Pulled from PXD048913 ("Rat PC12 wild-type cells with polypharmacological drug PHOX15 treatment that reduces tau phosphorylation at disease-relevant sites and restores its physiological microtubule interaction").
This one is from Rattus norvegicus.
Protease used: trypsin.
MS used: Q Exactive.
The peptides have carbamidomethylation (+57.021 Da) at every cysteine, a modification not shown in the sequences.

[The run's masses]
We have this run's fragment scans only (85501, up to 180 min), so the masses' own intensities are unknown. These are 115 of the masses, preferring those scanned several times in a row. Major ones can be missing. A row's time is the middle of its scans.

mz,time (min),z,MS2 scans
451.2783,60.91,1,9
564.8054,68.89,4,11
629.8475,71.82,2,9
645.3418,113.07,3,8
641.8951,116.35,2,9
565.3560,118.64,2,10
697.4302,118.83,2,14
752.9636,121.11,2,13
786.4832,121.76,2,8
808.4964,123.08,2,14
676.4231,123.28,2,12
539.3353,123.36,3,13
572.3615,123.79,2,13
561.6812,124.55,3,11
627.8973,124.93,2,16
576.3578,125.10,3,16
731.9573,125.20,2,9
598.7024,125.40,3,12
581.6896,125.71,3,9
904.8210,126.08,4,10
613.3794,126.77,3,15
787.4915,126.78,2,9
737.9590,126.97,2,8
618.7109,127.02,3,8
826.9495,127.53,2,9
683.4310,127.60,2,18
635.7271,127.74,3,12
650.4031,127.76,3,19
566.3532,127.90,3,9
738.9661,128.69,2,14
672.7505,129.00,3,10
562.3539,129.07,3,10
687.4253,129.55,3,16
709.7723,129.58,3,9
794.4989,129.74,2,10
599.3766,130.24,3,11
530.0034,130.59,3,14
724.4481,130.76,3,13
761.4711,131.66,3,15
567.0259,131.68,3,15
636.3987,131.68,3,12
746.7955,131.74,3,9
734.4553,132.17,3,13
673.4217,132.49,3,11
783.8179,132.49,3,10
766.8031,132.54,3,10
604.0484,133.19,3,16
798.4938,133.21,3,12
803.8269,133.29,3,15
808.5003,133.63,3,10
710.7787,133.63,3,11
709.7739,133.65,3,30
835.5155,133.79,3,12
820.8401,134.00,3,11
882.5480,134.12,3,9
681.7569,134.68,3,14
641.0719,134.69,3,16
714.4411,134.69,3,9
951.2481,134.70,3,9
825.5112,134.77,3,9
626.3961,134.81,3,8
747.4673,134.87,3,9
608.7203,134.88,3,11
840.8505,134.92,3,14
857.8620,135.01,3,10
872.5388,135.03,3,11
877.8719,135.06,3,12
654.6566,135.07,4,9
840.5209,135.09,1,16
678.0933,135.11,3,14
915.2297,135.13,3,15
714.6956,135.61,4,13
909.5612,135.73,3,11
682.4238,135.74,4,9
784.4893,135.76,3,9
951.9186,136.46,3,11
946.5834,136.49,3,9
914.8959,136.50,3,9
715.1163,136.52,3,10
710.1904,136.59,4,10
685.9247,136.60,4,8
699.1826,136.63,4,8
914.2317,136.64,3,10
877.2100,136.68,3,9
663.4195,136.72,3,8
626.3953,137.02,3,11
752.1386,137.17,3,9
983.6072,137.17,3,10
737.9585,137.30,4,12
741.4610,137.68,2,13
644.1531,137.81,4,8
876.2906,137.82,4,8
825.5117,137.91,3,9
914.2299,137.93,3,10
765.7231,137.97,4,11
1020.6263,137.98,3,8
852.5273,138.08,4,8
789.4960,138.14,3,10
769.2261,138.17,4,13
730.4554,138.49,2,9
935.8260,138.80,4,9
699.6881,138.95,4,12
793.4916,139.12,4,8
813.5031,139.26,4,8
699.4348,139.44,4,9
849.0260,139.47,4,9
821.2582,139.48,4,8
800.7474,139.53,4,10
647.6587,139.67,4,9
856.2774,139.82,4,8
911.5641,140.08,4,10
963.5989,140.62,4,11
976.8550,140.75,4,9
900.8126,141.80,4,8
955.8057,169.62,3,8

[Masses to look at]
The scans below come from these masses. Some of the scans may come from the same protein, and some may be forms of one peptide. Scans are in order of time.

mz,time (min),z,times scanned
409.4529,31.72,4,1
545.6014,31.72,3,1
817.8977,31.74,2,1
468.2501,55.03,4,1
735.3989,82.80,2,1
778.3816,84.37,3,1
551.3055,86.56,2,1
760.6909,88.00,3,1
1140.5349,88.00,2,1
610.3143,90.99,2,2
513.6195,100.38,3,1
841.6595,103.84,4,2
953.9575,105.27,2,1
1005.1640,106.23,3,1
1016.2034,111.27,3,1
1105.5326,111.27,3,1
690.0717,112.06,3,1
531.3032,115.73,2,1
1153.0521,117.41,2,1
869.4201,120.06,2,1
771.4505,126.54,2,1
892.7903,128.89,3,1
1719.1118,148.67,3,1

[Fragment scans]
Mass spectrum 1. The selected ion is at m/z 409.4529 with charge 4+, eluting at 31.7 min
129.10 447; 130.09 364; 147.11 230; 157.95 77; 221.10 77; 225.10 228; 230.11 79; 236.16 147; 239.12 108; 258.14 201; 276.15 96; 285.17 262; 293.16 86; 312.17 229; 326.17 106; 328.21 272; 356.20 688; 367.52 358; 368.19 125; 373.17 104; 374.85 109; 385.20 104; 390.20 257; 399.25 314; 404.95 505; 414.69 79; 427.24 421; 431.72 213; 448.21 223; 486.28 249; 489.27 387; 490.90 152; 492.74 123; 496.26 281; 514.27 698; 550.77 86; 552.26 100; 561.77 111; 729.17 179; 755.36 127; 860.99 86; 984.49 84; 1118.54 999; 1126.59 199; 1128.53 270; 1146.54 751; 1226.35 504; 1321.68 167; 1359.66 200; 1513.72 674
ID: RGAAASHTQEHVNEK (0.90)
From: Calpastatin (Cast, P27321)
Fragment matches:
  147.11 y(1)
  276.15 y(2)
  390.20 y(3)
  489.27 y(4)
  755.36 y(6)
  984.49 y(8)
  492.74 y(8)^2
  285.17 b(3)
  356.20 b(4)
  427.24 b(5)
  514.27 b(6)
  326.17 b(7)^2
  1146.54 b(11)
  1359.66 b(13)
  129.10 y(1)-H2O
  130.09 y(1)-NH3
  258.14 y(2)-H2O
  373.17 y(3)-NH3
  552.26 y(9)-H2O^2
  496.26 b(6)-H2O
  431.72 b(9)-H2O^2
  1128.53 b(11)-H2O
  328.21 a(4)
  399.25 a(5)
  486.28 a(6)
  1118.54 a(11)
  404.95 prec-H2O^4
  221.10 HT-H2O internal
  225.10 SH internal
  230.11 TQ internal
  239.12 HT internal

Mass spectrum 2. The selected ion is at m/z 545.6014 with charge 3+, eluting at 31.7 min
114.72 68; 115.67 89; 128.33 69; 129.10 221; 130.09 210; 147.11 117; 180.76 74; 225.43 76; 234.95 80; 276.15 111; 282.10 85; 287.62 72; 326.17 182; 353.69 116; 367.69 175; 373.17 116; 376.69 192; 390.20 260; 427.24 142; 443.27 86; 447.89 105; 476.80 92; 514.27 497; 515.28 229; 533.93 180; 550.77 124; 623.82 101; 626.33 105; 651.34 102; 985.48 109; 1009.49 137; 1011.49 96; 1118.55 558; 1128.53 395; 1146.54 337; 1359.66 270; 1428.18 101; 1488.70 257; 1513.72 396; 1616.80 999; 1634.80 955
The same neutral mass as scan 1, in a different charge state and at about the same time. Shared peaks include scan 1's b(5), b(6), b(7)^2, b(11), b(13), y(1), y(2) and y(3).
ID: RGAAASHTQEHVNEK (0.90)
From: Calpastatin (Cast, P27321)
Fragment matches:
  147.11 y(1)
  276.15 y(2)
  390.20 y(3)
  626.33 y(5)
  427.24 b(5)
  514.27 b(6)
  651.34 b(7)
  326.17 b(7)^2
  376.69 b(8)^2
  1009.49 b(10)
  1146.54 b(11)
  1359.66 b(13)
  1488.70 b(14)
  129.10 y(1)-H2O
  130.09 y(1)-NH3
  373.17 y(3)-NH3
  367.69 b(8)-H2O^2
  1128.53 b(11)-H2O
  1118.55 a(11)
  1634.80 prec

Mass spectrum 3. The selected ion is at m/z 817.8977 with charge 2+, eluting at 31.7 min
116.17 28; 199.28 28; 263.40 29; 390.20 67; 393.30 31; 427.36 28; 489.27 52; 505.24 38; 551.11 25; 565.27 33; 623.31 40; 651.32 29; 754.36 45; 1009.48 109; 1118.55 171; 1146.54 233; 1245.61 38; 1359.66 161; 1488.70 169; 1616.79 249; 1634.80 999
Same neutral mass as scan 2, in a different charge state and at about the same time. Recurring here: that scan's b(7), b(10), b(11), b(13), b(14) and y(3).
ID: RGAAASHTQEHVNEK (0.90)
From: Calpastatin (Cast, P27321)
Fragment matches:
  390.20 y(3)
  489.27 y(4)
  651.32 b(7)
  1009.48 b(10)
  505.24 b(10)^2
  1146.54 b(11)
  1245.61 b(12)
  623.31 b(12)^2
  1359.66 b(13)
  1488.70 b(14)
  565.27 b(11)-NH3^2
  1118.55 a(11)
  1634.80 prec

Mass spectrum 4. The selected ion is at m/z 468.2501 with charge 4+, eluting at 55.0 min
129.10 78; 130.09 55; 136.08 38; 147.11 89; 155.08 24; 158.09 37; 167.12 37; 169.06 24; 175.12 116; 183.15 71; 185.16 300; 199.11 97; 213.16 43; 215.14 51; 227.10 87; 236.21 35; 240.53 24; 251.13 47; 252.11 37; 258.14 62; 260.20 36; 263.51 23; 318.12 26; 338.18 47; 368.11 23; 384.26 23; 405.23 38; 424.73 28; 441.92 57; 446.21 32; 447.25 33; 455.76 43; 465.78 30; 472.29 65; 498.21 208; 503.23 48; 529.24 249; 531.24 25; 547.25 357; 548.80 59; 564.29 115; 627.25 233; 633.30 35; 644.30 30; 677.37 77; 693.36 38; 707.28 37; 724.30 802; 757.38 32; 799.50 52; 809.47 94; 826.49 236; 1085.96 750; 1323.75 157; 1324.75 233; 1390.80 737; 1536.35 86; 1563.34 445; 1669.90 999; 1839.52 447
ID: KEMGTPLADTPTRPVTR (0.99)
From: Dihydropyrimidinase-related protein 5 (Dpysl5, Q9JHU0)
Fragment matches:
  175.12 y(1)
  472.29 y(4)
  826.49 y(7)
  1323.75 y(12)
  441.92 y(12)^3
  258.14 b(2)
  446.21 b(4)
  547.25 b(5)
  644.30 b(6)
  757.38 b(7)
  158.09 y(1)-NH3
  809.47 y(7)-NH3
  405.23 y(7)-NH3^2
  455.76 y(8)-NH3^2
  529.24 b(5)-H2O
  1324.75 y(12) isotope

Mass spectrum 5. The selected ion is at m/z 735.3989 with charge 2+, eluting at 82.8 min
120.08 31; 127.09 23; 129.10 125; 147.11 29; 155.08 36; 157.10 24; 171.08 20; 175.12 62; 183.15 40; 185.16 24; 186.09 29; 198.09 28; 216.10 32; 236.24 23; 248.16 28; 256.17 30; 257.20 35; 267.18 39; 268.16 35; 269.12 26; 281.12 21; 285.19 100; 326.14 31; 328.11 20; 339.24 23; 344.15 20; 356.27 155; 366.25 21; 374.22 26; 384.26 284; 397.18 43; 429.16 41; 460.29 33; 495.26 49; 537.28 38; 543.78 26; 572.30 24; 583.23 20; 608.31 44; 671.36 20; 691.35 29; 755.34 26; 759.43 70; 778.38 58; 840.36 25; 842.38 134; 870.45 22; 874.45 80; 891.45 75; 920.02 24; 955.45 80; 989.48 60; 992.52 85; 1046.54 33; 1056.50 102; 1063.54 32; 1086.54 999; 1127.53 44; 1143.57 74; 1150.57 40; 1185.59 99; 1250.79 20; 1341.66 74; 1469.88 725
ID: KGVVPDDAVETLAR (0.99)
From: Calpastatin (Cast, P27321)
Fragment matches:
  175.12 y(1)
  460.29 y(4)
  759.43 y(7)
  874.45 y(8)
  989.48 y(9)
  495.26 y(9)^2
  1086.54 y(10)
  543.78 y(10)^2
  1185.59 y(11)
  671.36 y(13)^2
  285.19 b(3)
  384.26 b(4)
  572.30 y(5)-NH3
  267.18 b(3)-H2O
  268.16 b(3)-NH3
  366.25 b(4)-H2O
  992.52 b(10)-H2O
  257.20 a(3)
  356.27 a(4)
  129.10 GV-CO internal
  157.10 GV internal
  256.17 GVV internal
  328.11 PDD internal

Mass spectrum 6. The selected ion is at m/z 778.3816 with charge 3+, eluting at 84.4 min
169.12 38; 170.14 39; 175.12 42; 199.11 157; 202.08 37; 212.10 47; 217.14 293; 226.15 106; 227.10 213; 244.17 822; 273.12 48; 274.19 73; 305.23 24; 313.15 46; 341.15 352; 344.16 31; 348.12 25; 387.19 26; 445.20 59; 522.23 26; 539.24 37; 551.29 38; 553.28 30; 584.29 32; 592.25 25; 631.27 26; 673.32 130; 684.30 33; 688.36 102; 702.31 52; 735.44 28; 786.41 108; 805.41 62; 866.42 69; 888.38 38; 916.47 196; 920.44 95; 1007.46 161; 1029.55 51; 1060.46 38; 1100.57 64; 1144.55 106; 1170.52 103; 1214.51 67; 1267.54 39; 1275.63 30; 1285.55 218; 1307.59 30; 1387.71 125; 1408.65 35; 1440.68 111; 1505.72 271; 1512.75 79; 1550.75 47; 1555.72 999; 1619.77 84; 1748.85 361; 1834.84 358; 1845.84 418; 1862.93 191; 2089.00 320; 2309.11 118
ID: LMPENPTYGETAIEVSNKDPK (0.90)
From: E3 ubiquitin-protein ligase listerin (Ltn1, F1M9Q3)
Fragment matches:
  244.17 y(2)
  688.36 y(6)
  916.47 y(8)
  1029.55 y(9)
  1387.71 y(13)
  1550.75 y(14)
  1748.85 y(16)
  1862.93 y(17)
  2089.00 y(19)
  226.15 y(2)-H2O
  584.29 y(5)-NH3
  866.42 y(16)-NH3^2
  217.14 a(2)
  313.15 NPT internal
  341.15 PEN internal
  445.20 SNKD internal
  539.24 PENPT internal
  702.31 PENPTY internal

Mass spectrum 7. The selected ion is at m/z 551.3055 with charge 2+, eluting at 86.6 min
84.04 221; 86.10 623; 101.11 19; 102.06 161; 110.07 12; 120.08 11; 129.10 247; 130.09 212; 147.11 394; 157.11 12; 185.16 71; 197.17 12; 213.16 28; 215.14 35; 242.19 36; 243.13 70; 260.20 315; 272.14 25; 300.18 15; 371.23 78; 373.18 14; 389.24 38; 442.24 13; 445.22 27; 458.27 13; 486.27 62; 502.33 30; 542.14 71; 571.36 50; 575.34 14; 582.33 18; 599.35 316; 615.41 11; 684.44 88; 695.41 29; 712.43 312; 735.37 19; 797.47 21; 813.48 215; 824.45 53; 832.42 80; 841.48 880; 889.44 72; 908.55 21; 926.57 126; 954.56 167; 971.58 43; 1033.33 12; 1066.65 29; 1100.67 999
ID: VLGPCSDILK (0.85) / something else (0.15)
From: cAMP-dependent protein kinase type I-alpha regulatory subunit (Prkar1a, P09456)
Fragment matches:
  147.11 y(1)
  260.20 y(2)
  575.34 y(5)
  735.37 y(6)
  832.42 y(7)
  889.44 y(8)
  445.22 y(8)^2
  213.16 b(2)
  129.10 y(1)-H2O
  130.09 y(1)-NH3
  185.16 a(2)
  242.19 a(3)
  86.10 Imm-L/I
  101.11 Imm-K

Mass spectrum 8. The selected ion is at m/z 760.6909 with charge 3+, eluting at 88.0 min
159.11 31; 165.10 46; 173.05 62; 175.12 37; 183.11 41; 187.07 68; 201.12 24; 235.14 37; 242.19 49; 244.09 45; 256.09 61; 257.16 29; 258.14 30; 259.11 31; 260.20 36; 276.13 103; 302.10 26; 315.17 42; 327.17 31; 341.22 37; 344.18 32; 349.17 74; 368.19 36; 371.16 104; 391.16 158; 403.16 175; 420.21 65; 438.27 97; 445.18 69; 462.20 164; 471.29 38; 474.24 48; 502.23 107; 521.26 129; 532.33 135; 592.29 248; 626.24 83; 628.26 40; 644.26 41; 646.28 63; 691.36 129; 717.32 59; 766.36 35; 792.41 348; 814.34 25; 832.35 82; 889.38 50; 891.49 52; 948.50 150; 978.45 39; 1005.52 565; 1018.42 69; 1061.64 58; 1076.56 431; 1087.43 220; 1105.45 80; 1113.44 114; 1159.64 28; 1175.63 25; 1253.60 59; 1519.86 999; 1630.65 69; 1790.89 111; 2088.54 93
ID: FQDAPSADGESVAGGVTVATASDK (0.99)
From: Calpastatin (Cast, P27321)
Fragment matches:
  349.17 y(3)
  420.21 y(4)
  521.26 y(5)
  592.29 y(6)
  691.36 y(7)
  792.41 y(8)
  891.49 y(9)
  948.50 y(10)
  1005.52 y(11)
  1076.56 y(12)
  1175.63 y(13)
  276.13 b(2)
  391.16 b(3)
  462.20 b(4)
  646.28 b(6)
  717.32 b(7)
  832.35 b(8)
  889.38 b(9)
  1018.42 b(10)
  1105.45 b(11)
  259.11 b(2)-NH3
  814.34 b(8)-H2O
  1087.43 b(11)-H2O
  173.05 DG internal
  183.11 VT-H2O internal
  187.07 DA internal
  201.12 VT internal
  244.09 QD internal
  258.14 SVA internal
  302.10 DGE internal
  315.17 SVAG internal
  327.17 APSA internal
  371.16 DAPS internal

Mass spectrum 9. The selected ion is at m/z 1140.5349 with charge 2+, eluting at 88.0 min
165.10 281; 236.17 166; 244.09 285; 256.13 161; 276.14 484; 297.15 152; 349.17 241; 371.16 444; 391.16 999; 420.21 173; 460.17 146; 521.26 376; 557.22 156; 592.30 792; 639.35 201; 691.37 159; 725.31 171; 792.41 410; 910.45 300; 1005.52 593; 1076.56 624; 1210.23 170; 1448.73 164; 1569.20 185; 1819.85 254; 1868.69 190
Same neutral mass as scan 8, at another charge and at about the same time. Recurring here: scan 8's y(3), y(4), y(5), y(6), y(7), y(8), y(11) and y(12).
ID: FQDAPSADGESVAGGVTVATASDK (0.90)
From: Calpastatin (Cast, P27321)
Fragment matches:
  349.17 y(3)
  420.21 y(4)
  521.26 y(5)
  592.30 y(6)
  691.37 y(7)
  792.41 y(8)
  1005.52 y(11)
  1076.56 y(12)
  1448.73 y(16)
  276.14 b(2)
  391.16 b(3)
  244.09 QD internal
  256.13 APS internal
  371.16 DAPS internal
  557.22 PSADGE internal

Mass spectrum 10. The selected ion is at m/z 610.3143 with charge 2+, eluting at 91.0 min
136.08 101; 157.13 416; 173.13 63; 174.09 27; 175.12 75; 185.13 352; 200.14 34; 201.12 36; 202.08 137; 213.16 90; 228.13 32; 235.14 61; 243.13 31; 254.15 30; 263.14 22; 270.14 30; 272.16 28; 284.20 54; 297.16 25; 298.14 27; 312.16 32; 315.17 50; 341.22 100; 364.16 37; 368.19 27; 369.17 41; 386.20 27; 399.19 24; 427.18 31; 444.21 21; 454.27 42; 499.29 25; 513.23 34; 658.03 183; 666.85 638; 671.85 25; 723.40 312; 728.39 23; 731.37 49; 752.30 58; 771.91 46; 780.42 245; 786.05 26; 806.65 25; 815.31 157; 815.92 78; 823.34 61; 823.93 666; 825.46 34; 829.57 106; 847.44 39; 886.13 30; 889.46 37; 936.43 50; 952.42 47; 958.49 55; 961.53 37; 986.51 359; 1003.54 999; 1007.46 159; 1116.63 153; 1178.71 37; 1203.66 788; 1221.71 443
ID: LVALADCLCGK (0.90)
From: E3 ubiquitin-protein ligase listerin (Ltn1, F1M9Q3)
Fragment matches:
  364.16 y(3)
  752.30 y(6)
  823.34 y(7)
  936.43 y(8)
  1007.46 y(9)
  213.16 b(2)
  284.20 b(3)

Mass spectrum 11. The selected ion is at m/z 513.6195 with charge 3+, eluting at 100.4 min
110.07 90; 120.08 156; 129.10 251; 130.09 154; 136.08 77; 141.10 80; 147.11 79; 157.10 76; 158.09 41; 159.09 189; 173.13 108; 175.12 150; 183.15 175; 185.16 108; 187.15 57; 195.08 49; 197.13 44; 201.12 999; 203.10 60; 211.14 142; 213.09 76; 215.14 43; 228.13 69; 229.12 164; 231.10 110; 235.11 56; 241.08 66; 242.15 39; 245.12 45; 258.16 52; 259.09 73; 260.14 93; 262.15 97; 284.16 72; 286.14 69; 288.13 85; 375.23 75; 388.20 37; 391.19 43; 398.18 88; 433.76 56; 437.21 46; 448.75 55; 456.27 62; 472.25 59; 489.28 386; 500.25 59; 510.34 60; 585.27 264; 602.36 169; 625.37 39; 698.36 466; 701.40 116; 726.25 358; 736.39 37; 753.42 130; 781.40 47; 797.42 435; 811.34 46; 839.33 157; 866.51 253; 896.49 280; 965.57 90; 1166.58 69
ID: EEITTVLQDHLLK (0.99)
From: E3 ubiquitin-protein ligase listerin (Ltn1, F1M9Q3)
Fragment matches:
  147.11 y(1)
  187.15 y(3)^2
  510.34 y(4)
  625.37 y(5)
  753.42 y(6)
  866.51 y(7)
  433.76 y(7)^2
  965.57 y(8)
  259.09 b(2)
  1166.58 b(10)
  129.10 y(1)-H2O
  130.09 y(1)-NH3
  736.39 y(6)-NH3
  241.08 b(2)-H2O
  231.10 a(2)
  110.07 Imm-H
Probably mixed in: DLGATWVVLGHSER, 3+, precursor 513.94. Ions: y(1) 175.12, b(2) 229.12, b(3) 286.14, y(3) 391.19, y(5) 585.27, y(6) 698.36, y(7) 797.42, y(8) 896.49

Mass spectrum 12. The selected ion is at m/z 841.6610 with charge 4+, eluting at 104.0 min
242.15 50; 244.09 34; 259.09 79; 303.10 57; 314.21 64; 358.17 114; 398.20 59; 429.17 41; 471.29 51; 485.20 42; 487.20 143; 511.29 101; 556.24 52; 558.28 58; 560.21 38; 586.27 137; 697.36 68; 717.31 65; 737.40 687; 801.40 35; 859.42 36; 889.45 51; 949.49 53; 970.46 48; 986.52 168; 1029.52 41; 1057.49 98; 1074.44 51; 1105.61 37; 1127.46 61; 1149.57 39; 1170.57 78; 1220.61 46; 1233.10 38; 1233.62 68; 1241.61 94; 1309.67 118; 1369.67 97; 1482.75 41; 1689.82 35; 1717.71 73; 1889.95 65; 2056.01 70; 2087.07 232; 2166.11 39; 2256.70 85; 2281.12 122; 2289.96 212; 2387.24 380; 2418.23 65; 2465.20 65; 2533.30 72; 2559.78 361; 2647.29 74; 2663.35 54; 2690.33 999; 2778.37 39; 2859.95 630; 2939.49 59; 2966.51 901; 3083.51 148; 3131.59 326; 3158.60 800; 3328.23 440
ID: VEEEVMNDQALQALSDSLGTRQPDPQSHLR (0.90)
From: Calpastatin (Cast, P27321)
Fragment matches:
  737.40 y(6)
  949.49 y(8)
  2418.23 y(22)
  2533.30 y(23)
  2647.29 y(24)
  2778.37 y(25)
  358.17 b(3)
  487.20 b(4)
  586.27 b(5)
  717.31 b(6)
  1074.44 b(9)
  1689.82 y(15)-NH3
  1889.95 y(17)-NH3
  1127.46 b(10)-H2O
  558.28 a(5)

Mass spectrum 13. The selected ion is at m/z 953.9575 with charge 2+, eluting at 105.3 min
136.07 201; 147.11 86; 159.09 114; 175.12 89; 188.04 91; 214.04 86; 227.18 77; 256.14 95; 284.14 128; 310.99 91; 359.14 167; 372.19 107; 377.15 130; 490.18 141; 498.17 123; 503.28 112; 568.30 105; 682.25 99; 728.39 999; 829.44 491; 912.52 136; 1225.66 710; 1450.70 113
ID: GSMTMSSPWITPQLQDK (0.90)
From: Monofunctional C1-tetrahydrofolate synthase, mitochondrial (Mthfd1l, B2GUZ3)
Fragment matches:
  147.11 y(1)
  503.28 y(4)
  728.39 y(6)
  829.44 y(7)
  1225.66 y(10)
  377.15 b(4)
  682.25 b(7)
  372.19 y(3)-H2O
  359.14 b(4)-H2O
  490.18 b(5)-H2O
  256.14 PW-CO internal
  284.14 PW internal
  159.09 Imm-W

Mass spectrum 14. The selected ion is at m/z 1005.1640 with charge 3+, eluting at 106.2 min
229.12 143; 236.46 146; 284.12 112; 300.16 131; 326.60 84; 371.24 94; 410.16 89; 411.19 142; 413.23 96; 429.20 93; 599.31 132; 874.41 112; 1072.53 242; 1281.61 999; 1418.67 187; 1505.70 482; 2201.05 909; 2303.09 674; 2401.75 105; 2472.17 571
ID: EALDLGITGPEGIEISHPEELEAEATHR (0.90)
From: Dihydropyrimidinase-related protein 5 (Dpysl5, Q9JHU0)
Fragment matches:
  413.23 y(3)
  1281.61 y(11)
  1418.67 y(12)
  1505.70 y(13)
  874.41 y(15)^2
  1072.53 y(19)^2
  2201.05 y(20)
  2472.17 y(23)
  429.20 b(4)
  599.31 b(6)
  411.19 b(4)-H2O
  229.12 LD internal
  300.16 ALD internal

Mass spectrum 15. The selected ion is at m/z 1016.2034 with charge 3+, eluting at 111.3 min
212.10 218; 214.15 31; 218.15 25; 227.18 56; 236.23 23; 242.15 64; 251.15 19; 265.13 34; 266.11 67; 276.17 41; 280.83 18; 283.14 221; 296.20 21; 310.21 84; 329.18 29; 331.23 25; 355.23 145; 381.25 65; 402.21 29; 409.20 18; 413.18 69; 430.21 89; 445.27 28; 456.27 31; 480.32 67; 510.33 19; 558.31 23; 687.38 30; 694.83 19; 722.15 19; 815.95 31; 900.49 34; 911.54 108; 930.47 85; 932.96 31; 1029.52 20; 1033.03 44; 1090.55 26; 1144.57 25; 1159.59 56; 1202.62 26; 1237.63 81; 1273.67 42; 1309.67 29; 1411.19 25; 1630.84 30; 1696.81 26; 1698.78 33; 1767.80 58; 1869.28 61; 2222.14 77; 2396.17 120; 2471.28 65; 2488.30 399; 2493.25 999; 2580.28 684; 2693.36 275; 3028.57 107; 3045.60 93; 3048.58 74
ID: NPAFKPVLAVIQAGDDHLMQNVNQNLAK as its M+1 isotope (0.90)
From: Monofunctional C1-tetrahydrofolate synthase, mitochondrial (Mthfd1l, B2GUZ3)
Fragment matches:
  218.15 y(2)
  331.23 y(3)
  445.27 y(4)
  687.38 y(6)
  900.49 y(8)
  1159.59 y(10)
  1696.81 y(15)
  2488.30 y(23)
  212.10 b(2)
  283.14 b(3)
  430.21 b(4)
  558.31 b(5)
  2471.28 y(23)-NH3
  265.13 b(3)-H2O
  266.11 b(3)-NH3
  413.18 b(4)-NH3
  402.21 a(4)
  3045.60 prec
  310.21 PVL internal
  381.25 PVLA internal
  480.32 PVLAV internal

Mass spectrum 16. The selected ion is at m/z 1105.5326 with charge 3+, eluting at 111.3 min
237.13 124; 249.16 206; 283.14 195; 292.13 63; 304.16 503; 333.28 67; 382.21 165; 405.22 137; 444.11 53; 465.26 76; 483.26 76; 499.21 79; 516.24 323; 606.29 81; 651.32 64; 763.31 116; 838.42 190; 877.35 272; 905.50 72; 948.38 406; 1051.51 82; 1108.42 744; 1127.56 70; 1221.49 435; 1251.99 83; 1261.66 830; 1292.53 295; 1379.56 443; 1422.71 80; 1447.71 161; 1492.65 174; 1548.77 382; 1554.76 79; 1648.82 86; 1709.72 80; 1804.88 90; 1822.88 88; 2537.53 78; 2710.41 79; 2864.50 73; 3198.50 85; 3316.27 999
ID: LYQNSPLSSHPVVALSELSALCANSCPDER (0.90)
From: Charged multivesicular body protein 7 (Chmp7, D4A7H9)
Fragment matches:
  304.16 y(2)
  516.24 y(4)
  763.31 y(6)
  877.35 y(7)
  948.38 y(8)
  1108.42 y(9)
  1221.49 y(10)
  1292.53 y(11)
  1379.56 y(12)
  1492.65 y(13)
  405.22 b(3)
  606.29 b(5)
  1127.56 b(10)
  499.21 y(4)-NH3
  249.16 a(2)
  292.13 YQ internal

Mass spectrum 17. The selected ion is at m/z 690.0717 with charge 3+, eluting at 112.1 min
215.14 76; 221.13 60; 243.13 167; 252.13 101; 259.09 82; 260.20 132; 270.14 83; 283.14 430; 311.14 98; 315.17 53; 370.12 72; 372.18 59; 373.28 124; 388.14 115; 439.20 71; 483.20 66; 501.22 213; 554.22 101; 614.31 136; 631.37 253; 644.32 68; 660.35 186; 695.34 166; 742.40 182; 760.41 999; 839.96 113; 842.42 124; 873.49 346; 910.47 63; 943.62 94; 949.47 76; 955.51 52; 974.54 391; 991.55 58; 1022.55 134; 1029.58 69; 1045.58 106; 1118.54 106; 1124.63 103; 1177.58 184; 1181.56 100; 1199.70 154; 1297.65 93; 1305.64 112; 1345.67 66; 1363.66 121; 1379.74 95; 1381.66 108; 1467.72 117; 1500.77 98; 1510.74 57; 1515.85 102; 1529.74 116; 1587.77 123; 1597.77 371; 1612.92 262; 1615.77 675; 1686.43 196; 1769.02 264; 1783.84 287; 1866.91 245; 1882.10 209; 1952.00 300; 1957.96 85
ID: SVLGVSNLVGILQKPESSLK (0.90)
From: E3 ubiquitin-protein ligase listerin (Ltn1, F1M9Q3)
Fragment matches:
  260.20 y(2)
  660.35 y(6)
  1199.70 y(11)
  1612.92 y(15)
  1769.02 y(17)
  1882.10 y(18)
Probably mixed in: FYQDLKDRDVTFSPATIEEELIK, 4+, precursor 690.11. Ions: b(2) 311.14, y(3) 373.28, b(3) 439.20, b(4) 554.22, y(6) 760.41, y(7) 873.49, y(8) 974.54, y(9) 1045.58, b(9) 1181.56, b(13) 1615.77

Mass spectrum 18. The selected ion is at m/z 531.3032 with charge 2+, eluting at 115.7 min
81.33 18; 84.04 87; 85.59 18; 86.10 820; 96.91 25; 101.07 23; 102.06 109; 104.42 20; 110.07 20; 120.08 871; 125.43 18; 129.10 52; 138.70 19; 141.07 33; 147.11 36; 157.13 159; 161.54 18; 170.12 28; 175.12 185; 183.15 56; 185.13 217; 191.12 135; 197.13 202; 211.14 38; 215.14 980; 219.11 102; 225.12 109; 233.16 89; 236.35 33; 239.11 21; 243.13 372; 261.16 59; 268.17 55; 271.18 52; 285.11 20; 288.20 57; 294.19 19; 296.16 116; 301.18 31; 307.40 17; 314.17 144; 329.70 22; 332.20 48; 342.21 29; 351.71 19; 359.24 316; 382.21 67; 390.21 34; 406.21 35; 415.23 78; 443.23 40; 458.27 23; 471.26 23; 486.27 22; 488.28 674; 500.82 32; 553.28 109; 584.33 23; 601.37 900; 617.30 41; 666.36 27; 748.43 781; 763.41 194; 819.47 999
ID: ELAFLEALR (0.99)
From: Ethanolamine-phosphate cytidylyltransferase (Pcyt2, O88637)
Fragment matches:
  175.12 y(1)
  288.20 y(2)
  359.24 y(3)
  488.28 y(4)
  601.37 y(5)
  301.18 y(5)^2
  748.43 y(6)
  819.47 y(7)
  243.13 b(2)
  314.17 b(3)
  271.18 y(2)-NH3
  342.21 y(3)-NH3
  471.26 y(4)-NH3
  225.12 b(2)-H2O
  296.16 b(3)-H2O
  443.23 b(4)-H2O
  102.06 a(1)
  215.14 a(2)
  157.13 LA-CO internal
  185.13 LA internal
  191.12 AF-CO internal
  219.11 AF internal
  233.16 FL-CO internal
  261.16 FL internal
  332.20 LAF internal
  84.04 Imm-E-H2O
  86.10 Imm-L/I
  120.08 Imm-F

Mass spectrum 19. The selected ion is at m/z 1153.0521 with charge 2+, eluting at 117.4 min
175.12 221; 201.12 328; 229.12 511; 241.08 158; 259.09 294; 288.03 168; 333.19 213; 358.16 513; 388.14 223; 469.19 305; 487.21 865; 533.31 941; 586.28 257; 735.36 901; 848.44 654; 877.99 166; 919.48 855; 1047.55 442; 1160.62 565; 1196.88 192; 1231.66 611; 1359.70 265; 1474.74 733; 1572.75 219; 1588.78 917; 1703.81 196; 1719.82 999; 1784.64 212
Relative to scan 12, the neutral mass is about 1058.53 Da lighter. Shared peaks include that scan's b(3), b(4) and b(5). Moved by the same mass: scan 12's y(22) to 1359.70 (y(13) here), y(24) to 1588.78 (y(15) here), y(25) to 1719.82 (y(16) here).
ID: VEEEVMNDQALQALSDSLGTR (0.99)
From: Calpastatin (Cast, P27321)
Fragment matches:
  175.12 y(1)
  333.19 y(3)
  533.31 y(5)
  735.36 y(7)
  848.44 y(8)
  919.48 y(9)
  1047.55 y(10)
  1160.62 y(11)
  1231.66 y(12)
  1359.70 y(13)
  1474.74 y(14)
  1588.78 y(15)
  1719.82 y(16)
  229.12 b(2)
  358.16 b(3)
  487.21 b(4)
  586.28 b(5)
  469.19 b(4)-H2O
  201.12 a(2)
  241.08 EE-H2O internal
  259.09 EE internal
  388.14 EEE internal

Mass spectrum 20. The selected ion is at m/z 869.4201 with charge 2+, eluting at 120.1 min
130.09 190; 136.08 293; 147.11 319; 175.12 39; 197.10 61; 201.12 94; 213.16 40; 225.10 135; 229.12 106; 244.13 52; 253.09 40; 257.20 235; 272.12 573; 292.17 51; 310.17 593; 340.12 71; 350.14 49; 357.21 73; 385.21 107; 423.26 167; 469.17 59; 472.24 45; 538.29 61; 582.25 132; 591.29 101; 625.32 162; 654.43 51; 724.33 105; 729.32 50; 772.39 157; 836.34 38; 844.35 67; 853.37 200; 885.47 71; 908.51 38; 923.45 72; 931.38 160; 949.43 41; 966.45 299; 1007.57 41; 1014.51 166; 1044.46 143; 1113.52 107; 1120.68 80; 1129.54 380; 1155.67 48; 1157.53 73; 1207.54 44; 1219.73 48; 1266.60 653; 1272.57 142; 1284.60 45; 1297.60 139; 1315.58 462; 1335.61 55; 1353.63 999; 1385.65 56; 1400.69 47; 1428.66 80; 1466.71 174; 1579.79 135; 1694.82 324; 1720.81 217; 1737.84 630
ID: [Carbamyl]-DLISHDELFSDIYK (0.85) / something else (0.15)
From: Translationally-controlled tumor protein (Tpt1, P63029)
Fragment matches:
  147.11 y(1)
  310.17 y(2)
  423.26 y(3)
  538.29 y(4)
  625.32 y(5)
  772.39 y(6)
  885.47 y(7)
  1014.51 y(8)
  1129.54 y(9)
  1266.60 y(10)
  1353.63 y(11)
  1466.71 y(12)
  1579.79 y(13)
  272.12 b(2)
  385.21 b(3)
  472.24 b(4)
  724.33 b(6)
  853.37 b(7)
  966.45 b(8)
  1113.52 b(9)
  1315.58 b(11)
  1428.66 b(12)
  130.09 y(1)-NH3
  292.17 y(2)-H2O
  1335.61 y(11)-H2O
  591.29 b(5)-H2O
  244.13 a(2)
  357.21 a(3)
  197.10 SH-CO internal
  201.12 IS internal
  225.10 SH internal
  229.12 DI internal
  253.09 HD internal
  340.12 SHD internal
  350.14 FSD internal
  469.17 SHDE internal
  136.08 Imm-Y

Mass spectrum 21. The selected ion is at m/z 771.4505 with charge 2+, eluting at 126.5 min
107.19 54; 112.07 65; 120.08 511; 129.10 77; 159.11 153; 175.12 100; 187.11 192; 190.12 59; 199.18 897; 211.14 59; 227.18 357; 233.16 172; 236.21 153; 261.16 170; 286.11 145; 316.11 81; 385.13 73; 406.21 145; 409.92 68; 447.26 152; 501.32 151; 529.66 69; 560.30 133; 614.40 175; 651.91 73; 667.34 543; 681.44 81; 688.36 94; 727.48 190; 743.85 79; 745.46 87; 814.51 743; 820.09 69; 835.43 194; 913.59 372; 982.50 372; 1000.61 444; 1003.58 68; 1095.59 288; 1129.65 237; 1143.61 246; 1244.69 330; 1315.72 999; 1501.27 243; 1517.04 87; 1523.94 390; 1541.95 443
ID: LIADESVSLLAAALR (0.99)
From: Monofunctional C1-tetrahydrofolate synthase, mitochondrial (Mthfd1l, B2GUZ3)
Fragment matches:
  175.12 y(1)
  501.32 y(5)
  614.40 y(6)
  727.48 y(7)
  814.51 y(8)
  913.59 y(9)
  1000.61 y(10)
  1129.65 y(11)
  1244.69 y(12)
  1315.72 y(13)
  227.18 b(2)
  199.18 a(2)
  316.11 ADE internal
Probably mixed in: SVFIIFFQGDQLK, 2+, precursor 771.42. Ions: b(2) 187.11, b(4) 447.26, y(5) 560.30, y(6) 688.36, y(7) 835.43, y(8) 982.50, y(9) 1095.59

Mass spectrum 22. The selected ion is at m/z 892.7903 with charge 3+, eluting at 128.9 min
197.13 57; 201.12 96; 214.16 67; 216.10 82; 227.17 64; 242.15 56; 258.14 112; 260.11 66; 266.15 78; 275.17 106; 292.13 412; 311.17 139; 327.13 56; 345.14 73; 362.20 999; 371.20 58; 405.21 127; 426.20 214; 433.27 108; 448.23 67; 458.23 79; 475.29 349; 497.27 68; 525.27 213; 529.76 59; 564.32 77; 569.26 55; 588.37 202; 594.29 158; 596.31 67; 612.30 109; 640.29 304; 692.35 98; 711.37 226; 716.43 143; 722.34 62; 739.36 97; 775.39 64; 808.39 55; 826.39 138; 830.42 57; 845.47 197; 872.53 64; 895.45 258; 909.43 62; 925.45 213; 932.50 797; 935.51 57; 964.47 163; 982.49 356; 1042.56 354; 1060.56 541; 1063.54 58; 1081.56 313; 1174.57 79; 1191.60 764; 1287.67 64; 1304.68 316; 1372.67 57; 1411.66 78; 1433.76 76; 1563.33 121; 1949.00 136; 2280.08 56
ID: VSPVNDVDVGVYQLMQSEQLLSQK (0.99)
From: Charged multivesicular body protein 7 (Chmp7, D4A7H9)
Fragment matches:
  275.17 y(2)
  362.20 y(3)
  475.29 y(4)
  588.37 y(5)
  716.43 y(6)
  845.47 y(7)
  932.50 y(8)
  1060.56 y(9)
  1191.60 y(10)
  596.31 y(10)^2
  1304.68 y(11)
  497.27 b(5)
  612.30 b(6)
  711.37 b(7)
  826.39 b(8)
  925.45 b(9)
  982.49 b(10)
  1081.56 b(11)
  1372.67 b(13)
  258.14 y(2)-NH3
  1042.56 y(9)-H2O
  1174.57 y(10)-NH3
  1287.67 y(11)-NH3
  1949.00 y(17)-NH3
  266.15 b(3)-H2O
  594.29 b(6)-H2O
  808.39 b(8)-H2O
  964.47 b(10)-H2O
  1063.54 b(11)-H2O
  197.13 PV internal
  201.12 LS internal
  214.16 QL-CO internal
  216.10 QS internal
  227.17 LL internal
  242.15 QL internal
  260.11 MQ internal
  292.13 YQ internal
  311.17 PVN internal
  327.13 QSE-H2O internal
  345.14 QSE internal
  371.20 EQL internal
  405.21 YQL internal
  426.20 PVND internal
  458.23 SEQL internal
  525.27 PVNDV internal
  640.29 PVNDVD internal

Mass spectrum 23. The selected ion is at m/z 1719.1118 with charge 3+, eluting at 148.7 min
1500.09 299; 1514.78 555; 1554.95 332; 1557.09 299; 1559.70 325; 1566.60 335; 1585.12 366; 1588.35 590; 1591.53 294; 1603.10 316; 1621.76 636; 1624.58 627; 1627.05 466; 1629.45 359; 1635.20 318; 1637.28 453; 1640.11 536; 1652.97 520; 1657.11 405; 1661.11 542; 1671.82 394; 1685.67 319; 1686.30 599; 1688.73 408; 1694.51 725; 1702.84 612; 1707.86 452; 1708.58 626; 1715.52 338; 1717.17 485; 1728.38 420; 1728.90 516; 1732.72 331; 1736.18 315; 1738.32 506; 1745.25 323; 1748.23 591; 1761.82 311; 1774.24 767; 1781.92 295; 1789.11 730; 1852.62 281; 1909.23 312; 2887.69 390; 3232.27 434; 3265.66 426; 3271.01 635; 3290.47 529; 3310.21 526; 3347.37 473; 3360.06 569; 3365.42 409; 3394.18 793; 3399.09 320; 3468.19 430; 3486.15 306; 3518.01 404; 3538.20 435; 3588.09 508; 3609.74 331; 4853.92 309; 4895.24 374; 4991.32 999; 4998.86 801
ID: unidentified

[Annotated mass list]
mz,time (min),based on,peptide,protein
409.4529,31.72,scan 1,RGAAASHTQEHVNEK,Cast
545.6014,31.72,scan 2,RGAAASHTQEHVNEK,Cast
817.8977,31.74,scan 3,RGAAASHTQEHVNEK,Cast
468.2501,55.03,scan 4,KEMGTPLADTPTRPVTR,Dpysl5
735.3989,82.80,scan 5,KGVVPDDAVETLAR,Cast
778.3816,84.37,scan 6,LMPENPTYGETAIEVSNKDPK,Ltn1
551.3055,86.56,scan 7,VLGPCSDILK,Prkar1a
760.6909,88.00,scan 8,FQDAPSADGESVAGGVTVATASDK,Cast
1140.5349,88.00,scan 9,FQDAPSADGESVAGGVTVATASDK,Cast
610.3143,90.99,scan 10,LVALADCLCGK,Ltn1
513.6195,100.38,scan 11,EEITTVLQDHLLK,Ltn1
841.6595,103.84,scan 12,VEEEVMNDQALQALSDSLGTRQPDPQSHLR,Cast
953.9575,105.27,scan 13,GSMTMSSPWITPQLQDK,Mthfd1l
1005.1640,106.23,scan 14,EALDLGITGPEGIEISHPEELEAEATHR,Dpysl5
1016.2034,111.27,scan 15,NPAFKPVLAVIQAGDDHLMQNVNQNLAK as its M+1 isotope,Mthfd1l
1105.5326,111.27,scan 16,LYQNSPLSSHPVVALSELSALCANSCPDER,Chmp7
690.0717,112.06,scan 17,SVLGVSNLVGILQKPESSLK,Ltn1
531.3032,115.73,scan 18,ELAFLEALR,Pcyt2
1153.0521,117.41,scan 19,VEEEVMNDQALQALSDSLGTR,Cast
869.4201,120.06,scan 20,[Carbamyl]-DLISHDELFSDIYK,Tpt1
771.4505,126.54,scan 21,LIADESVSLLAAALR,Mthfd1l
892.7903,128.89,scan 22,VSPVNDVDVGVYQLMQSEQLLSQK,Chmp7
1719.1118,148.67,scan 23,not assigned,-

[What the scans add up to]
- Scans 1, 2, 3, 5, 8, 9, 12 and 19: 5 peptides of Calpastatin (Cast, P27321). These scans cover residues 16-30, 138-161, 318-347 and 431-444 of its 713 residues.
- Scans 4 and 14: 2 peptides of Dihydropyrimidinase-related protein 5 (Dpysl5, Q9JHU0). These scans cover residues 204-231 and 505-521 of its 564 residues.
- Scans 6, 10, 11 and 17: 4 peptides of E3 ubiquitin-protein ligase listerin (Ltn1, F1M9Q3). These scans cover residues 219-231, 542-561, 777-787 and 1551-1571 of its 1798 residues.
- Scans 13, 15 and 21: 3 peptides of Monofunctional C1-tetrahydrofolate synthase, mitochondrial (Mthfd1l, B2GUZ3). These scans cover residues 92-119, 243-259 and 311-325 of its 977 residues.
- Scans 16 and 22: 2 peptides of Charged multivesicular body protein 7 (Chmp7, D4A7H9). These scans cover residues 166-195 and 231-254 of its 450 residues.